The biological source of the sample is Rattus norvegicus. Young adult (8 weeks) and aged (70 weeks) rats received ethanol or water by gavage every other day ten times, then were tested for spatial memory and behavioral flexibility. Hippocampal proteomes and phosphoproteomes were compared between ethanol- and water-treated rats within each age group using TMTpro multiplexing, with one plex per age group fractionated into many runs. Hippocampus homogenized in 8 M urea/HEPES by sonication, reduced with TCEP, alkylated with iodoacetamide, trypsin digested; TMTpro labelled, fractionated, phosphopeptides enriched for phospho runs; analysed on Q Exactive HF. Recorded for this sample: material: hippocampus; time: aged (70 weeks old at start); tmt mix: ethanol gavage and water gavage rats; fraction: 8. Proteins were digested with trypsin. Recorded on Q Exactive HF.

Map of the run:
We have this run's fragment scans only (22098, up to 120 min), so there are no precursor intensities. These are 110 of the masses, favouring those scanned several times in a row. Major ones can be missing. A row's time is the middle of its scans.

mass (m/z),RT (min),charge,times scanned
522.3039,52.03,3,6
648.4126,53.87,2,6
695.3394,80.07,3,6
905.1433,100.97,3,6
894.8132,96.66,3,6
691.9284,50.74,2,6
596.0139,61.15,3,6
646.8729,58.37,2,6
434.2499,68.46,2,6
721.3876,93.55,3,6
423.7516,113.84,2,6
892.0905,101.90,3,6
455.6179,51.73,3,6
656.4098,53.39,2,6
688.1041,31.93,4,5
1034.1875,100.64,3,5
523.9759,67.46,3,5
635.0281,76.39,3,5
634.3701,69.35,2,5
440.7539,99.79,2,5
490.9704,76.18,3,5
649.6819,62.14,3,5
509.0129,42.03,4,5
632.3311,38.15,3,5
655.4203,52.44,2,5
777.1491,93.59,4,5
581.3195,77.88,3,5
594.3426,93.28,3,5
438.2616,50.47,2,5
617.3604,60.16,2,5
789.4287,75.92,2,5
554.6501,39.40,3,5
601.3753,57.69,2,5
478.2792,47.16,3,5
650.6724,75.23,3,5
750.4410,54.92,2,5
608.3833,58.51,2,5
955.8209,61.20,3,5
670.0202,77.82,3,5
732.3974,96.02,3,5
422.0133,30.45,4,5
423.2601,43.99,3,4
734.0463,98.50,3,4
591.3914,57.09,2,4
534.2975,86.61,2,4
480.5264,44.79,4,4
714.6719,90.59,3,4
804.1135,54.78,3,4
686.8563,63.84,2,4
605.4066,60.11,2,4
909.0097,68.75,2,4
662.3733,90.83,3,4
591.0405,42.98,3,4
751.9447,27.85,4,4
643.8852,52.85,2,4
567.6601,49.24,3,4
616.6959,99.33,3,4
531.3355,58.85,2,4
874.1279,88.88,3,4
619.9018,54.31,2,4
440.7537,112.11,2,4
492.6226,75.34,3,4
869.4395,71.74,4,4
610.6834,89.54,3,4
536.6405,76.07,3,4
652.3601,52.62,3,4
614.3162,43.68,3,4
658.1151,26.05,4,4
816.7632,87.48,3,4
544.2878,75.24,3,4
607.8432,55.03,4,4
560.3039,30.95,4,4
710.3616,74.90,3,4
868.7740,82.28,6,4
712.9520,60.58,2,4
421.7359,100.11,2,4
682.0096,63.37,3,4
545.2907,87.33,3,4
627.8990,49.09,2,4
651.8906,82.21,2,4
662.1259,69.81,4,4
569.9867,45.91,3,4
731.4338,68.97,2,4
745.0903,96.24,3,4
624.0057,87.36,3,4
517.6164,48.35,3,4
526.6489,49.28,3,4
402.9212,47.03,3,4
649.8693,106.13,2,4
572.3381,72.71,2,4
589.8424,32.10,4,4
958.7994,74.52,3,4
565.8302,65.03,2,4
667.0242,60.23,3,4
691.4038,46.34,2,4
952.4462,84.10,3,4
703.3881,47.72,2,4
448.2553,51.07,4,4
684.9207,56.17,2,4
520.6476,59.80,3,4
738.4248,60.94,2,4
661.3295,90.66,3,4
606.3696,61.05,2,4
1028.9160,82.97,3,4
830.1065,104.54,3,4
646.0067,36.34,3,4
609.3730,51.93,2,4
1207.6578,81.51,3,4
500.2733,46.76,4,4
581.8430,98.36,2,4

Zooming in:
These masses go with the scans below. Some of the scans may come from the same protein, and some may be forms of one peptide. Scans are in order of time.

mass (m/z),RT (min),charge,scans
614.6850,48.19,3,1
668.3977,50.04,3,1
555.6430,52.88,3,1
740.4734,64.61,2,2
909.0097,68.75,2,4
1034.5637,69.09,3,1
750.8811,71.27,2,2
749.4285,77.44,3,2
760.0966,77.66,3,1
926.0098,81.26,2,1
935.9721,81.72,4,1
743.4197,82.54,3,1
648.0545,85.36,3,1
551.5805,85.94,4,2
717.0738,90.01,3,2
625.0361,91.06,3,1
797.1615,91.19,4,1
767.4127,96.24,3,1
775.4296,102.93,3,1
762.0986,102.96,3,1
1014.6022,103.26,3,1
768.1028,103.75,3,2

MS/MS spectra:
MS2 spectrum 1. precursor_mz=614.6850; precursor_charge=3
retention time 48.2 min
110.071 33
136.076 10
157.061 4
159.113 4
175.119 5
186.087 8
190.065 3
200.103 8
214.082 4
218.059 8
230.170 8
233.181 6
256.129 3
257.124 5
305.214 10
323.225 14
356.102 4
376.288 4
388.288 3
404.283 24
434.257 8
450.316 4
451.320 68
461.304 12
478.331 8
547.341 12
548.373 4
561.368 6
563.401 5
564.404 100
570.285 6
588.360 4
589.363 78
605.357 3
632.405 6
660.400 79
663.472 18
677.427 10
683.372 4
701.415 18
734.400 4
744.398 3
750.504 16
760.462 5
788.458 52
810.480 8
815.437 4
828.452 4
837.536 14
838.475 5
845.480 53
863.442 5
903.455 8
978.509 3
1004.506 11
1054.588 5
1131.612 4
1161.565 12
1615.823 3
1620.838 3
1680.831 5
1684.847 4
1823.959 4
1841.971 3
Matched peaks:
y1 451.320
y2 564.404
y3 663.472
y4 750.504
y5 837.536
y7 1054.588
b1 404.283
b2 461.304
b3 589.363
b4 660.400
b5 788.458
b6 845.480
b6-17 828.452
b9-18 1161.565
a1 376.288
a3 561.368
a4 632.405
a5 760.462
GQ internal 186.087
GC(+57.02)-28 internal 190.065
QA internal 200.103
GC(+57.02) internal 218.059
GQA internal 257.124
cleaved tag 305.214
Interpretation: (+304.21)-VGQAQGC(+57.02)SSVLK(+304.21), very strong, 99%

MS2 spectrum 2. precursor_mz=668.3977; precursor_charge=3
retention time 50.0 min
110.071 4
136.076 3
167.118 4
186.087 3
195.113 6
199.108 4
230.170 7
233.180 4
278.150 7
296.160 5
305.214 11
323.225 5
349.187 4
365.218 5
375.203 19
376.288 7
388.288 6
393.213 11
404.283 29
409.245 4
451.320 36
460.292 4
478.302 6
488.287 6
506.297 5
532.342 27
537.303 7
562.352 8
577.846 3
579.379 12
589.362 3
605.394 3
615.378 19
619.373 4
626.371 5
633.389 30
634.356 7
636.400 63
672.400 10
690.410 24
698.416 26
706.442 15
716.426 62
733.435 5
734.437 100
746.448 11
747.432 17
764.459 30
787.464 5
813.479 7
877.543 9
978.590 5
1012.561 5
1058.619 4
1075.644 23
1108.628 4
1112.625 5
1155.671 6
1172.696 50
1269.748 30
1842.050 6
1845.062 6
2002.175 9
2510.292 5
Matched peaks:
y1 451.320
y2 579.379
y3 636.400
y4 764.459
y5 877.543
y6 978.590
y7 1075.644
y8 1172.696
y9 1269.748
b1 404.283
b2 532.342
b3 633.389
b4 734.437
y2-17 562.352
y3-17 619.373
y4-18 746.448
y4-17 747.432
y7-17 1058.619
y8-17 1155.671
y8-18^2+ 577.846
y9-18^2+ 626.371
b3-18 615.378
b4-18 716.426
b5-18 813.479
b8-18 1108.628
a1 376.288
a3 605.394
a4 706.442
PP-28 internal 167.118
QG internal 186.087
PP internal 195.113
TP internal 199.108
TPP-18 internal 278.150
TPP internal 296.160
TPPP internal 393.213
PPTI internal 409.245
PPPTI internal 506.297
PPTIQ internal 537.303
PPPTIQ internal 634.356
cleaved tag 305.214
Interpretation: (+304.21)-VQTTPPPTIQGQK(+304.21), very strong, 99%

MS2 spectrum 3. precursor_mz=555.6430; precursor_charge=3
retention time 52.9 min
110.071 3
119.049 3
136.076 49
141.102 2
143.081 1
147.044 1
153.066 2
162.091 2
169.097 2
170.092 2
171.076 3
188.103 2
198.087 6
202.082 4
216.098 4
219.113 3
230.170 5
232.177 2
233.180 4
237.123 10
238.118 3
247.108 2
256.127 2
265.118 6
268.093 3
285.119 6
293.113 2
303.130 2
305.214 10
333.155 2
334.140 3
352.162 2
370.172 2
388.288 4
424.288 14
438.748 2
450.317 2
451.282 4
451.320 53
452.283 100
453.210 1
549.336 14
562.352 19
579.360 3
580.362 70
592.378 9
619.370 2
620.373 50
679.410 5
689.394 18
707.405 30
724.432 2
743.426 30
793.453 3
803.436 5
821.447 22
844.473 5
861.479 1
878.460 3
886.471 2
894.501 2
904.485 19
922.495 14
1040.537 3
Matched peaks:
y1 451.320
y2 580.362
y3 743.426
y4 844.473
b1 452.283
b2 549.336
b3 620.373
b4 707.405
b5 821.447
b6 922.495
y2-18 562.352
b4-18 689.394
b5-18 803.436
b6-18 904.485
a1 424.288
a3 592.378
a4 679.410
a5 793.453
a6 894.501
PA-28 internal 141.102
PA internal 169.097
NT-28 internal 188.103
NT-18 internal 198.087
SN internal 202.082
NT internal 216.098
TY-28 internal 237.123
TY-18 internal 247.108
TY internal 265.118
SNT-18 internal 285.119
YE internal 293.113
SNT internal 303.130
PASN internal 370.172
imm Y 136.076
cleaved tag 305.214
Interpretation: (+304.21)-FPASNTYEK(+304.21), very strong, 99%

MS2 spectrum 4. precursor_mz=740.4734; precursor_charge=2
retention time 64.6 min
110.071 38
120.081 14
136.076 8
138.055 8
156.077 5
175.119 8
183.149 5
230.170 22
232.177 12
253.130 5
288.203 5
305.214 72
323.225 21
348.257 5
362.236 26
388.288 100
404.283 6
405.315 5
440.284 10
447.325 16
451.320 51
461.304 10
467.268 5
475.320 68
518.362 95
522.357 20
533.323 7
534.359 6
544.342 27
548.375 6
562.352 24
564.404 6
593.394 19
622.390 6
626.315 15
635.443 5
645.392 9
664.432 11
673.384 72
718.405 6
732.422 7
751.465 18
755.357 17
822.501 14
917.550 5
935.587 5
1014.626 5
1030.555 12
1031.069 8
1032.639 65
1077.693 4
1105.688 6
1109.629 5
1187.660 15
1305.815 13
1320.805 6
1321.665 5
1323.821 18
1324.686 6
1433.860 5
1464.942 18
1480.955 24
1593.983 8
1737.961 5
Matched peaks:
y1 451.320
y2 564.404
y3 635.443
b1 404.283
b2 533.323
b4 732.422
cleaved tag 305.214
Interpretation: (+304.21)-VEAQLALK(+304.21), strong, 90%

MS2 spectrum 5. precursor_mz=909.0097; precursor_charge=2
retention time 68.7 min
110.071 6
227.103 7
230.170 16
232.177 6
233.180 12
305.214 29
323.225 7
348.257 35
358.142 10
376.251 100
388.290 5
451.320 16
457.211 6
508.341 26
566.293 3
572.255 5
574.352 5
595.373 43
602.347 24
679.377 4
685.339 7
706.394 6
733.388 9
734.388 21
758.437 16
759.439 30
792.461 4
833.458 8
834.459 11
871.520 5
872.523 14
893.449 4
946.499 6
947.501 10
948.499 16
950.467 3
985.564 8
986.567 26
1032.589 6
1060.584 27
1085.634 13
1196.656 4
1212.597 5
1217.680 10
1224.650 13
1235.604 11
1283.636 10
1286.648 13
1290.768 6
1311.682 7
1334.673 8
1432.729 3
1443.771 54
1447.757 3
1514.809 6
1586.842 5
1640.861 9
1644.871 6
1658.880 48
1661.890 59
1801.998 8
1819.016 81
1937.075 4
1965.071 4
Matched peaks:
y1 451.320
y2 508.341
y3 595.373
y4 758.437
y5 871.520
y6 985.564
b1 376.251
b3 602.347
b4 733.388
b6 946.499
a1 348.257
a3 574.352
PEM internal 358.142
PEMV internal 457.211
cleaved tag 305.214
Interpretation: (+304.21)-APEMVNLYSGK(+304.21), very strong, 99%

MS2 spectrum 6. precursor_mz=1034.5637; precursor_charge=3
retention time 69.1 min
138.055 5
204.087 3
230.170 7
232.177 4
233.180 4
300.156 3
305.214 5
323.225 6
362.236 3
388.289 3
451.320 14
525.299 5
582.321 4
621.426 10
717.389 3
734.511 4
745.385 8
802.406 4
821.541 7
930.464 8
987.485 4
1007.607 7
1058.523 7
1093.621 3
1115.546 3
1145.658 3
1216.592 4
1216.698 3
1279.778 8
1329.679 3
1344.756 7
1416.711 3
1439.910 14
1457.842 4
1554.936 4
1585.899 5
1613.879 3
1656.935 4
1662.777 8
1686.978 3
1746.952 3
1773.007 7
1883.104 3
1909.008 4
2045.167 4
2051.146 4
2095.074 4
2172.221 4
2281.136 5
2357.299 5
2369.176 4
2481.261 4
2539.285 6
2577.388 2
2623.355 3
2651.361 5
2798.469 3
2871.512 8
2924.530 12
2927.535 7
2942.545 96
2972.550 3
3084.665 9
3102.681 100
Matched peaks:
y1 451.320
y3 621.426
y4 734.511
y5 821.541
y7 1007.607
y8 1439.910
y9 1554.936
y11 1773.007
y16 2172.221
y18 2357.299
y20 2577.388
b1 362.236
b2 525.299
b3 582.321
b4 745.385
b5 802.406
b6 930.464
b7 987.485
b8 1058.523
b9 1115.546
b10 1216.592
b11 1329.679
b12 1416.711
b14 1662.777
b15 2095.074
b17 2281.136
b19 2481.261
b21 2651.361
a4 717.389
a21 2623.355
cleaved tag 305.214
Interpretation: (+304.21)-GYGYGQGAGTLSMDK(+304.21)GESLGIK(+304.21), very strong, 99%

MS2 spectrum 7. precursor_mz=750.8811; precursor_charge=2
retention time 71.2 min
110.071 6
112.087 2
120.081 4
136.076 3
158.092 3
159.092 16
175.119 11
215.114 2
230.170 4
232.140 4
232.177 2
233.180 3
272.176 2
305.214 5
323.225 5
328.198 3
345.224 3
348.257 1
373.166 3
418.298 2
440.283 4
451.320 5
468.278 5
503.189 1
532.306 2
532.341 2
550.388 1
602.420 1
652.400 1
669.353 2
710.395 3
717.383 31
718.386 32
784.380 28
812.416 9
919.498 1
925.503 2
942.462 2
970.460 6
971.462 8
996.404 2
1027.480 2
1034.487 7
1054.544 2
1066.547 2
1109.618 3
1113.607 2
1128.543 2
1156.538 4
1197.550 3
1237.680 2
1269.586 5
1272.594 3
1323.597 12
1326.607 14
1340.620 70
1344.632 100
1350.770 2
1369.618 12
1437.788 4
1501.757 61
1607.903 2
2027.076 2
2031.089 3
Matched peaks:
y1 175.119
y2 232.140
y3 345.224
y5 717.383
b1 468.278
b3 669.353
b4 784.380
b5 970.460
b6 1156.538
y1-17 158.092
y2-17 215.114
y3-17 328.198
a1 440.283
a5 942.462
a6 1128.543
SNDW internal 503.189
imm R-17 112.087
imm Y 136.076
imm W 159.092
cleaved tag 305.214
Interpretation: (+304.21)-YSNDWWIGR, very strong, 99%

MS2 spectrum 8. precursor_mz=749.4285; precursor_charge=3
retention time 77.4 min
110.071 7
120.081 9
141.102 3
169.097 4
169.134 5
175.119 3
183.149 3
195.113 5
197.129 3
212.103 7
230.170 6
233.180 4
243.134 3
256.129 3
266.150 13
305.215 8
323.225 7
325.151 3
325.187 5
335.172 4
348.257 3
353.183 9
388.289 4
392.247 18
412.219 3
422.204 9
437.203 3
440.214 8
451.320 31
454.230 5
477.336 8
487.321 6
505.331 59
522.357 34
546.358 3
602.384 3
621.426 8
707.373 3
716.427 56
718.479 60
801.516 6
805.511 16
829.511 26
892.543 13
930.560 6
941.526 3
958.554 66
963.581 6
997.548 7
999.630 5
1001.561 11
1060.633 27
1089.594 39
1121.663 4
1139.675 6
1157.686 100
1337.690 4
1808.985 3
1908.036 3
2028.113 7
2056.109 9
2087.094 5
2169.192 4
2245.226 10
Matched peaks:
y1 451.320
y2 522.357
y3 621.426
y4 718.479
y5 805.511
y6 892.543
y7 963.581
y8 1060.633
y9 1157.686
b1 392.247
b2 505.331
b3 602.384
b4 716.427
b5 829.511
b6 958.554
b7 1089.594
y9-18 1139.675
b2-18 487.321
b6-17 941.526
a2 477.336
a5 801.516
a6 930.560
PA-28 internal 141.102
PA internal 169.097
PV-28 internal 169.134
PP internal 195.113
PV internal 197.129
PN internal 212.103
LE internal 243.134
PAS internal 256.129
PPA internal 266.150
IPN internal 325.187
PPAS internal 353.183
PPASS internal 440.214
PNLE internal 454.230
cleaved tag 305.215
Interpretation: (+304.21)-SIPNLEMPPASSPVAK(+304.21), very strong, 99%

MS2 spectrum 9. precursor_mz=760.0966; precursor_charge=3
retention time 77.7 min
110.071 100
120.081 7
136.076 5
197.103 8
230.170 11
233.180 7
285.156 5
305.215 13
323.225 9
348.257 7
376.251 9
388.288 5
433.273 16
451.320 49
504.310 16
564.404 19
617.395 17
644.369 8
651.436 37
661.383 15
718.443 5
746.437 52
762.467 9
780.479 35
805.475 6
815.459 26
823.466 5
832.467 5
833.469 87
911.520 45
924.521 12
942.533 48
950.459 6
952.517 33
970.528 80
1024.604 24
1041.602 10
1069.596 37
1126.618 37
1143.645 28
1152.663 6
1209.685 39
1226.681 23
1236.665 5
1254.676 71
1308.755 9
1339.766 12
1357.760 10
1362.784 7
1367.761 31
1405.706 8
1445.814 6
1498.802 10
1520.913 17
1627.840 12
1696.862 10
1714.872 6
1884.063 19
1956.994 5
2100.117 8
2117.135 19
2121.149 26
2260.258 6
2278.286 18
Matched peaks:
y1 451.320
y2 564.404
y3 651.436
y4 780.479
y5 911.520
y6 1024.604
y7 1152.663
y8 1209.685
y9 1308.755
y10 1445.814
b1 376.251
b2 504.310
b3 617.395
b4 746.437
b5 833.469
b6 970.528
b7 1069.596
b8 1126.618
b9 1254.676
b10 1367.761
b11 1498.802
b12 1627.840
b13 1714.872
y4-18 762.467
b5-18 815.459
b6-18 952.517
b9-18 1236.665
b13-18 1696.862
a1 348.257
a4 718.443
a5 805.475
a6 942.533
a7 1041.602
a9 1226.681
a10 1339.766
precursor 2278.286
VGQ internal 285.156
imm H 110.071
cleaved tag 305.215
Interpretation: (+304.21)-AQLESHVGQLMESLK(+304.21), very strong, 99%

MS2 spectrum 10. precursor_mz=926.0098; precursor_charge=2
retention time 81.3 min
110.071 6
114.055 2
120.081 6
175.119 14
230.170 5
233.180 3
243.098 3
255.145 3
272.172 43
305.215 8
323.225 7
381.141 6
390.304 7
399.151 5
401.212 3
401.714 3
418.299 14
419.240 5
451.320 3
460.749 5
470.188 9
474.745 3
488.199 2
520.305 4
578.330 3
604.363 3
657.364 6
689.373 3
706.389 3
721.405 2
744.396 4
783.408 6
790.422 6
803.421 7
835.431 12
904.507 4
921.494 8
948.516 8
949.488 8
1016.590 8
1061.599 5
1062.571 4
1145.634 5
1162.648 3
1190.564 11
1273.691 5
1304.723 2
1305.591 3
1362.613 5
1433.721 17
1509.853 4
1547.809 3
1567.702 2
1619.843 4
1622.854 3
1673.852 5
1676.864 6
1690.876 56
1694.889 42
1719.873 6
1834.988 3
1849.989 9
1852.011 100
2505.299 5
Matched peaks:
y1 175.119
y3 419.240
y6 689.373
y7 790.422
y9 1016.590
y10 1145.634
y11 1273.691
y12 1433.721
b1 418.299
b2 578.330
b3 706.389
b4 835.431
b5 948.516
b6 1061.599
b7 1162.648
b9 1304.723
a1 390.304
imm F 120.081
cleaved tag 305.215
Interpretation: (+304.21)-IC(+57.02)QEIITAAQPFR, moderate, 80%; else (+304.21)-IC(+57.02)QEIITAAQFPR, very weak, 20%

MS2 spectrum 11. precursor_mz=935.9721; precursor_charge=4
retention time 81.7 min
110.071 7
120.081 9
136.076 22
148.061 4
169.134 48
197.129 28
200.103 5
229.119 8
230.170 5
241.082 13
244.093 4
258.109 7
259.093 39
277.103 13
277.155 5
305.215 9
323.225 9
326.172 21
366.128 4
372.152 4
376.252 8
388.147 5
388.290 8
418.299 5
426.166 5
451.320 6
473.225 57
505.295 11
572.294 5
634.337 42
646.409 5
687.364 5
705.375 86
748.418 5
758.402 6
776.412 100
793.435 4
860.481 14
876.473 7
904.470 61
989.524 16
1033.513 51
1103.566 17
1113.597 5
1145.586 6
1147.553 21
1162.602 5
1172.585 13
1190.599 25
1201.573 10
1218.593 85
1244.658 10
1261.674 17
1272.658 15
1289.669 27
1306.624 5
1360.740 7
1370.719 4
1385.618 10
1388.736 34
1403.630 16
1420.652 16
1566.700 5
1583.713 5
Matched peaks:
y1 148.061
y2 277.103
y4 473.225
y5 572.294
b1 376.252
b2 505.295
b3 634.337
b4 705.375
b5 776.412
b6 904.470
b7 1033.513
b8 1147.553
b9 1218.593
b11 1420.652
b12 1583.713
y2-18 259.093
b4-18 687.364
b9-17 1201.573
b11-17 1403.630
b12-17 1566.700
a5 748.418
a6 876.473
a9 1190.599
VP-28 internal 169.134
VP internal 197.129
AQ internal 200.103
VE internal 229.119
EN internal 244.093
QE internal 258.109
YL internal 277.155
PVE internal 326.172
SDY internal 366.128
QEN internal 372.152
NASD internal 388.147
PSENK(+304.21) internal 860.481
PSENK(+304.21)E internal 989.524
imm Y 136.076
cleaved tag 305.215
Interpretation: (+304.21)-AEEAAQENASDYLAIPSENK(+304.21)ENSVVPVEE, very strong, 99%

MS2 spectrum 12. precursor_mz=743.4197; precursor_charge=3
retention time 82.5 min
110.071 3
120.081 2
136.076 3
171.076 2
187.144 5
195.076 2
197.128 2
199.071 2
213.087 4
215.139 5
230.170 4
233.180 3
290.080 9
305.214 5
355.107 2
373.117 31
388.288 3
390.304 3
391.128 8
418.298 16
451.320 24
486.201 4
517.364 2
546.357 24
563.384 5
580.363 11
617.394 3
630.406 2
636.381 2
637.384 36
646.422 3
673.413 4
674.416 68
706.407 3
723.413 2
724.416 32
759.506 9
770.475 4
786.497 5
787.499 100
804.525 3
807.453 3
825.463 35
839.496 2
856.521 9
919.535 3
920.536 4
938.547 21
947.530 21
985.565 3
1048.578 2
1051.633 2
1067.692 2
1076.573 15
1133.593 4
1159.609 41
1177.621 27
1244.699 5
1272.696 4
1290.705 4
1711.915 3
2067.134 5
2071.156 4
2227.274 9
Matched peaks:
y1 451.320
y2 580.363
y3 637.384
y4 724.416
y5 825.463
y6 938.547
y7 1051.633
b1 418.298
b2 546.357
b3 674.416
b4 787.499
b5 947.530
b6 1076.573
b7 1177.621
b8 1290.705
y4-18 706.407
y5-18 807.453
y6-18 920.536
b4-17 770.475
b7-18 1159.609
b8-18 1272.696
a1 390.304
a3 646.422
a4 759.506
a5 919.535
a6 1048.578
TI-28 internal 187.144
TI-18 internal 197.128
TI internal 215.139
C(+57.02)E internal 290.080
C(+57.02)ET-18 internal 373.117
C(+57.02)ET internal 391.128
cleaved tag 305.214
Interpretation: (+304.21)-IQQIC(+57.02)ETILTSGEK(+304.21), very strong, 99%

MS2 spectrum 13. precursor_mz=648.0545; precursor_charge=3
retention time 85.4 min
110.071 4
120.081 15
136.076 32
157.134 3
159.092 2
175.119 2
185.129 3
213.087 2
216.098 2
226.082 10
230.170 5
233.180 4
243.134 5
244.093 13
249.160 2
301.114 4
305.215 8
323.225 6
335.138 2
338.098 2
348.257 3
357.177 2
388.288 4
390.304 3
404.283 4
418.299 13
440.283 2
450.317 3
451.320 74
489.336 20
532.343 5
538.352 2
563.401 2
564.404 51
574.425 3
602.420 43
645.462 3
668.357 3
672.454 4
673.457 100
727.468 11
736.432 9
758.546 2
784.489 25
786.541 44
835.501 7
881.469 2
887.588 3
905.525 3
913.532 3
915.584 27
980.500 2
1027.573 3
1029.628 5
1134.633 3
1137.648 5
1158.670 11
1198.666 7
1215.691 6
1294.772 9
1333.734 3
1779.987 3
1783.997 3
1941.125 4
Matched peaks:
y1 451.320
y2 564.404
y3 727.468
y4 784.489
y5 913.532
y6 1027.573
b1 418.299
b2 489.336
b3 602.420
b4 673.457
b5 786.541
b6 915.584
b7 1029.628
b8 1158.670
b9 1215.691
b9-17 1198.666
a1 390.304
a3 574.425
a4 645.462
a5 758.546
a6 887.588
AL-28 internal 157.134
AL internal 185.129
EN-28 internal 216.098
EN-18 internal 226.082
LE internal 243.134
EN internal 244.093
NEG internal 301.114
LEN internal 357.177
imm Y 136.076
cleaved tag 305.215
Interpretation: (+304.21)-LALALENEGYIK(+304.21), very strong, 99%

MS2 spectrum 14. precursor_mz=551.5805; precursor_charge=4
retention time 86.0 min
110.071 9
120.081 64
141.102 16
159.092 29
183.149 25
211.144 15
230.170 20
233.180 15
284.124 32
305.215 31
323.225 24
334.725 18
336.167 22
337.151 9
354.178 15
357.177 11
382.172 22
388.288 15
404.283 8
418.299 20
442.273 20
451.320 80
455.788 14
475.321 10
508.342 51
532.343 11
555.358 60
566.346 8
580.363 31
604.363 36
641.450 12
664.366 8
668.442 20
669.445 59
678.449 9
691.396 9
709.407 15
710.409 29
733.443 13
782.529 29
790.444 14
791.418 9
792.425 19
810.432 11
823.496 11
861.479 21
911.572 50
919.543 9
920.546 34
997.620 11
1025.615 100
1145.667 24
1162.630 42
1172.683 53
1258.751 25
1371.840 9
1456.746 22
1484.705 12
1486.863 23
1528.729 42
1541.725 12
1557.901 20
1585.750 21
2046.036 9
Matched peaks:
y1 451.320
y2 580.363
y3 709.407
y5 919.543
b1 442.273
b2 555.358
b3 668.442
b3^2+ 334.725
b5^2+ 455.788
y3-18 691.396
IEN internal 357.177
imm H 110.071
imm F 120.081
cleaved tag 305.215
Interpretation: (+304.21)-HLIIENFIPLEEK(+304.21), very strong, 99%

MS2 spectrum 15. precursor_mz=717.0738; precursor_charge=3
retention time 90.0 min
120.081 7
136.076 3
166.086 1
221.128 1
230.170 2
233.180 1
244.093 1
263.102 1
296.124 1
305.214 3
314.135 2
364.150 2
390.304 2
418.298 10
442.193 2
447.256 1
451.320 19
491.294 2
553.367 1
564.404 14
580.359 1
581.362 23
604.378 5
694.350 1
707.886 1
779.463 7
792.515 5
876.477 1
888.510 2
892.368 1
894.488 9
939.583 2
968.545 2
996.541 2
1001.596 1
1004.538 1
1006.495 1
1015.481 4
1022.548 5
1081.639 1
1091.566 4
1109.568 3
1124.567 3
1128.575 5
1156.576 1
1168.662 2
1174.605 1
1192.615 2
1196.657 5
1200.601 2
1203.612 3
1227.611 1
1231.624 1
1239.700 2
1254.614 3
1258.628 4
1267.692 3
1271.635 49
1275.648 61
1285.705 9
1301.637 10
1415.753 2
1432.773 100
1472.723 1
Matched peaks:
y1 451.320
y2 564.404
y4 792.515
y5 939.583
b1 418.298
b2 581.362
b4 779.463
b5 894.488
b6 1022.548
b10 1472.723
b5-18 876.477
b6-18 1004.538
b7-18 1091.566
b8-18 1192.615
a1 390.304
a2 553.367
PTD-18 internal 296.124
PTD internal 314.135
TFD internal 364.150
PTDQ internal 442.193
imm F 120.081
imm Y 136.076
cleaved tag 305.214
Interpretation: (+304.21)-LYPTDQSTFDLLK(+304.21), very strong, 99%

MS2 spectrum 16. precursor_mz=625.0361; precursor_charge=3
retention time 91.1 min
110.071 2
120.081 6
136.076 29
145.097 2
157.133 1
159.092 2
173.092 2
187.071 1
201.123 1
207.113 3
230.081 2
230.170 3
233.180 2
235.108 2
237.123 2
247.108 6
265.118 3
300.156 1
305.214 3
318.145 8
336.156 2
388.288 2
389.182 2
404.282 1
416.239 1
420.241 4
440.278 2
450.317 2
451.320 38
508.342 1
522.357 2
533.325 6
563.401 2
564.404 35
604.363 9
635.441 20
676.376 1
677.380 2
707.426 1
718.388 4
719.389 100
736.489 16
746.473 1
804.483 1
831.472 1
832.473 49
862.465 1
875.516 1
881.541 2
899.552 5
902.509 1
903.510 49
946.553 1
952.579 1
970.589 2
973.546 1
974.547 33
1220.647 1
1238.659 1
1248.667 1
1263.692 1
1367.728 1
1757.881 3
Matched peaks:
y1 451.320
y2 564.404
y3 635.441
y4 736.489
y5 899.552
y6 970.589
b1 420.241
b2 533.325
b3 604.363
b4 719.389
b5 832.473
b6 903.510
b7 974.547
b9 1238.659
y5-18 881.541
y6-18 952.579
b9-18 1220.647
a5 804.483
a6 875.516
a7 946.553
TA-28 internal 145.097
TA internal 173.092
AD internal 187.071
AY-28 internal 207.113
AY internal 235.108
YT-28 internal 237.123
YT-18 internal 247.108
YT internal 265.118
LAD internal 300.156
AYT-18 internal 318.145
AYT internal 336.156
imm Y 136.076
cleaved tag 305.214
Interpretation: (+304.21)-DLADLAAYTALK(+304.21), very strong, 99%

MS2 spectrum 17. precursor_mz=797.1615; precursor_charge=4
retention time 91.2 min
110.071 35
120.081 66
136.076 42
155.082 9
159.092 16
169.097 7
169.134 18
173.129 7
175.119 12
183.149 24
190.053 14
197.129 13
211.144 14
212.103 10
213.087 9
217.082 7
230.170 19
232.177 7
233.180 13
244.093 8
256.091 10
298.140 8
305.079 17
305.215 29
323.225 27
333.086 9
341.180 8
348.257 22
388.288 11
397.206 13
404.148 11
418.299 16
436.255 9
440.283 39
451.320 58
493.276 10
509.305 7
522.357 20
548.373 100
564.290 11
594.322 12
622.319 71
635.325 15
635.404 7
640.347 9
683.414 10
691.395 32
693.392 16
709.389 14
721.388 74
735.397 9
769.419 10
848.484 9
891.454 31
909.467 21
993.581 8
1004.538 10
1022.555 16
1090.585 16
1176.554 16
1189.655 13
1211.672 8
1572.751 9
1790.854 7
Matched peaks: none
Interpretation: no peptide assigned

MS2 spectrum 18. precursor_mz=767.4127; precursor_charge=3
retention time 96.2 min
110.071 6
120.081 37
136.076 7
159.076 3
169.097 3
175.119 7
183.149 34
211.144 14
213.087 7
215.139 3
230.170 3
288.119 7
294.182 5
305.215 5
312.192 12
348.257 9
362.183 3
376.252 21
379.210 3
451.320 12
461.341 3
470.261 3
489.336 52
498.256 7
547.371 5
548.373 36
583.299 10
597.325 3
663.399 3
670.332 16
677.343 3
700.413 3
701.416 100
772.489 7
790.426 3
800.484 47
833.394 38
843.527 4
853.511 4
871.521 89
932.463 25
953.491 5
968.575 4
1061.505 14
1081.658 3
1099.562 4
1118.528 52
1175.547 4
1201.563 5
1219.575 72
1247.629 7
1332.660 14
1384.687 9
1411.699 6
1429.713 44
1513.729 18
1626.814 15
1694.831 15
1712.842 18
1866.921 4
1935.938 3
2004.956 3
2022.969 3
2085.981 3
Matched peaks:
y1 175.119
y3 379.210
y5 583.299
y6 670.332
y7 833.394
y8 932.463
y9 1061.505
y10 1118.528
y11 1219.575
y12 1332.660
y13 1429.713
b1 376.252
b2 489.336
b4 701.416
b5 800.484
b6 871.521
b7 968.575
b8 1081.658
y3-17 362.183
y11-18 1201.563
y13-18 1411.699
b6-18 853.511
a1 348.257
a2 461.341
a5 772.489
a6 843.527
TG internal 159.076
AP internal 169.097
LP-28 internal 183.149
LP internal 211.144
PD internal 213.087
IT internal 215.139
TGE internal 288.119
PIT-18 internal 294.182
PIT internal 312.192
PITGE internal 498.256
PITGEV internal 597.325
imm F 120.081
imm Y 136.076
cleaved tag 305.215
Interpretation: (+304.21)-ALPDVAPITGEVYSGFGFR, very strong, 99%

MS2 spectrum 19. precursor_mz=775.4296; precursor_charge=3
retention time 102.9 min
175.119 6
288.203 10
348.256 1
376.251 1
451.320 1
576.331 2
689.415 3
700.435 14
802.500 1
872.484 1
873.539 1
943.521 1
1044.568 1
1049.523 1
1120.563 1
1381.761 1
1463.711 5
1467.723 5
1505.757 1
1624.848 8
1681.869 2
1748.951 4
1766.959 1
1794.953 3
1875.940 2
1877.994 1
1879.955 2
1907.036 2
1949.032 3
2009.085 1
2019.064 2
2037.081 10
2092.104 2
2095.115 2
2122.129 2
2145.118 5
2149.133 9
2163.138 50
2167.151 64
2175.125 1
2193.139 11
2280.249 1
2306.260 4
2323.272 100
Matched peaks: none
Interpretation: none found

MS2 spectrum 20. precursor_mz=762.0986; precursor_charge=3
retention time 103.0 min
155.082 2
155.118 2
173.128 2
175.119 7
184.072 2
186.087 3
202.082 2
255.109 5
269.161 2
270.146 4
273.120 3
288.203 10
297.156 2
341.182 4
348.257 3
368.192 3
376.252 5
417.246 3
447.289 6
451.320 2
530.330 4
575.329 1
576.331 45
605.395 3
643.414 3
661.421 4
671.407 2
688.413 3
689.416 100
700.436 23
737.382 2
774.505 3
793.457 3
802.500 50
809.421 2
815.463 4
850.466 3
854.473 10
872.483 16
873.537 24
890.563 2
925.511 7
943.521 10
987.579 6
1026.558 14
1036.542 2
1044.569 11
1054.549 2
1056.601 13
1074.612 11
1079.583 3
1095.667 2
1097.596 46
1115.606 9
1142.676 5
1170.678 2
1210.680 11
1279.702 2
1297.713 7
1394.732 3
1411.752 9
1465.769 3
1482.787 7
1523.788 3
Matched peaks: none
Interpretation: unassigned

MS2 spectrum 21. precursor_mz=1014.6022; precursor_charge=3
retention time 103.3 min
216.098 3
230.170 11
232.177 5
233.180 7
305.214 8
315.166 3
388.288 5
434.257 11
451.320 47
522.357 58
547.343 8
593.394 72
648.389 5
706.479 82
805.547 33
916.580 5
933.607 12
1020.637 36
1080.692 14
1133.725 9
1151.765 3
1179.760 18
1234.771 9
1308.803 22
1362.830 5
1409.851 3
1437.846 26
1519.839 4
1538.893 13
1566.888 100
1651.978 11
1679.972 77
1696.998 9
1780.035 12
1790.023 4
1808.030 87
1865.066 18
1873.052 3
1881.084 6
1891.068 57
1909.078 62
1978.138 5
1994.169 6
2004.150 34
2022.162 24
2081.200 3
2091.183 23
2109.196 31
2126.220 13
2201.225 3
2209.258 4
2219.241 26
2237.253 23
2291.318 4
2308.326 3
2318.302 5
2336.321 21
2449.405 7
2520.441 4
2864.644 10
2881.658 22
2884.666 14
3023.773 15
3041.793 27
Matched peaks:
y1 451.320
y2 522.357
y3 593.394
y4 706.479
y5 805.547
y6 933.607
y7 1020.637
y8 1133.725
y9 1234.771
y10 1362.830
b1 434.257
b2 547.343
b3 648.389
b4 1080.692
b5 1179.760
b6 1308.803
b7 1437.846
b8 1566.888
b9 1679.972
b10 1808.030
b11 1909.078
b12 2022.162
b13 2109.196
b14 2237.253
b15 2336.321
b16 2449.405
b17 2520.441
y6-17 916.580
b10-18 1790.023
b11-18 1891.068
b12-18 2004.150
b13-18 2091.183
b14-18 2219.241
b15-18 2318.302
a5 1151.765
a7 1409.851
a8 1538.893
a9 1651.978
a10 1780.035
a11 1881.084
a12 1994.169
a13 2081.200
a14 2209.258
a15 2308.326
precursor 3041.793
SQ internal 216.098
SQV internal 315.166
cleaved tag 305.214
Interpretation: (+304.21)-ELTK(+304.21)VEEEIQTLSQVLAAK(+304.21), very strong, 99%

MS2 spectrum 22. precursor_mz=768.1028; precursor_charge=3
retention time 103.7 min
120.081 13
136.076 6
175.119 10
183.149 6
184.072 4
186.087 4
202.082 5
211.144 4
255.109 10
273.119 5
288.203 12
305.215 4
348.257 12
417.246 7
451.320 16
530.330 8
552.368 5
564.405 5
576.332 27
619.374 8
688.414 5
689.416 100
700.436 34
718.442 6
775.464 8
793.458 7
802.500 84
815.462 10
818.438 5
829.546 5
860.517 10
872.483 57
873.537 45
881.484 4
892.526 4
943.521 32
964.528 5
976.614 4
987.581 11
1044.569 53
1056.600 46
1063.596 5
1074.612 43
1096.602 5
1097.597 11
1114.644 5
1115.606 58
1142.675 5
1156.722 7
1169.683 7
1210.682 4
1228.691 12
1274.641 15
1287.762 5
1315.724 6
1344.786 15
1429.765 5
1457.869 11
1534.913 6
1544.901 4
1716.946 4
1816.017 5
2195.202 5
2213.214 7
Matched peaks:
y1 175.119
y2 288.203
y3 417.246
y4 530.330
y6 700.436
y7 815.462
y8 872.483
y9 943.521
y10 1044.569
y11 1115.606
y12 1228.691
y13 1315.724
y14 1429.765
b3 576.332
b4 689.416
b5 802.500
b6 873.537
b7 987.581
b8 1074.612
y11-18 1097.597
y12-18 1210.682
b8-18 1056.600
b9-18 1169.683
a1 348.257
NS-18 internal 184.072
AN internal 186.087
NS internal 202.082
ANS-18 internal 255.109
ANS internal 273.119
cleaved tag 305.215
Interpretation: (+304.21)-AAELIANSLATAGDGLIELR, very strong, 99%
Apparently also in the isolation window: (+304.21)-SNLVGMGVIPLEYLPGETADSLGLTGR [z=4] - b3 619.374, b4 718.442, b5 775.464, y8 818.438

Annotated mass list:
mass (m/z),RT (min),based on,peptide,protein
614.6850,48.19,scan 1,(+304.21)-VGQAQGC(+57.02)SSVLK(+304.21),Snph
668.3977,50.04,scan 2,(+304.21)-VQTTPPPTIQGQK(+304.21),Aak1
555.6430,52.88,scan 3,(+304.21)-FPASNTYEK(+304.21),Snph
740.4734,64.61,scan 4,(+304.21)-VEAQLALK(+304.21),Snph
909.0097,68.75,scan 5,(+304.21)-APEMVNLYSGK(+304.21),Aak1
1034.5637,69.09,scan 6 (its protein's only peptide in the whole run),(+304.21)-GYGYGQGAGTLSMDK(+304.21)GESLGIK(+304.21),Csrp1 (rests on one peptide)
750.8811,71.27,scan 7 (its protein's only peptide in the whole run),(+304.21)-YSNDWWIGR,Cacnb3 (rests on one peptide)
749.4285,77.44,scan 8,(+304.21)-SIPNLEMPPASSPVAK(+304.21),a variant or close relative of Etl4
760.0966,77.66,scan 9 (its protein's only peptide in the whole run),(+304.21)-AQLESHVGQLMESLK(+304.21),Golga2 (rests on one peptide)
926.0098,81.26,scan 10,(+304.21)-IC(+57.02)QEIITAAQPFR (uncertain),"Tars2, if the peptide is right"
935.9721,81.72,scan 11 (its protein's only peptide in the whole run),(+304.21)-AEEAAQENASDYLAIPSENK(+304.21)ENSVVPVEE,Scn3b (rests on one peptide)
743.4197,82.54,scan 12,(+304.21)-IQQIC(+57.02)ETILTSGEK(+304.21),Lancl1
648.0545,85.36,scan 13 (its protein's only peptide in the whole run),(+304.21)-LALALENEGYIK(+304.21),Ppp4r3a (rests on one peptide)
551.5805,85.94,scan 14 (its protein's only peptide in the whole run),(+304.21)-HLIIENFIPLEEK(+304.21),Kif3b (rests on one peptide)
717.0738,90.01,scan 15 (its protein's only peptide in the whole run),(+304.21)-LYPTDQSTFDLLK(+304.21),Nr3c1 (rests on one peptide)
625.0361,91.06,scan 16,(+304.21)-DLADLAAYTALK(+304.21),Lama5
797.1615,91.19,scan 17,no label,-
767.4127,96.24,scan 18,(+304.21)-ALPDVAPITGEVYSGFGFR,Lama5
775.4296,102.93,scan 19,no label,-
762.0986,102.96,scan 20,no label,-
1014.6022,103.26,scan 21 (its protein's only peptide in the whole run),(+304.21)-ELTK(+304.21)VEEEIQTLSQVLAAK(+304.21),Tpd52 (rests on one peptide)
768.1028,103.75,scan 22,(+304.21)-AAELIANSLATAGDGLIELR,Phb1

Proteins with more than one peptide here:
- Scans 1, 3 and 4: 3 peptides of Syntaphilin (Snph, B5DF41). These scans cover residues 129-136, 287-295 and 332-343 of its 504 residues.
- Scans 2 and 5: 2 peptides of AP2-associated protein kinase 1 (Aak1, P0C1X8). These scans cover residues 227-237 and 604-616 of its 962 residues.
- Scans 16 and 18: 2 peptides of Laminin subunit alpha-5 (Lama5, F1MAN8). These scans cover residues 2750-2761 and 3136-3154 of its 3713 residues.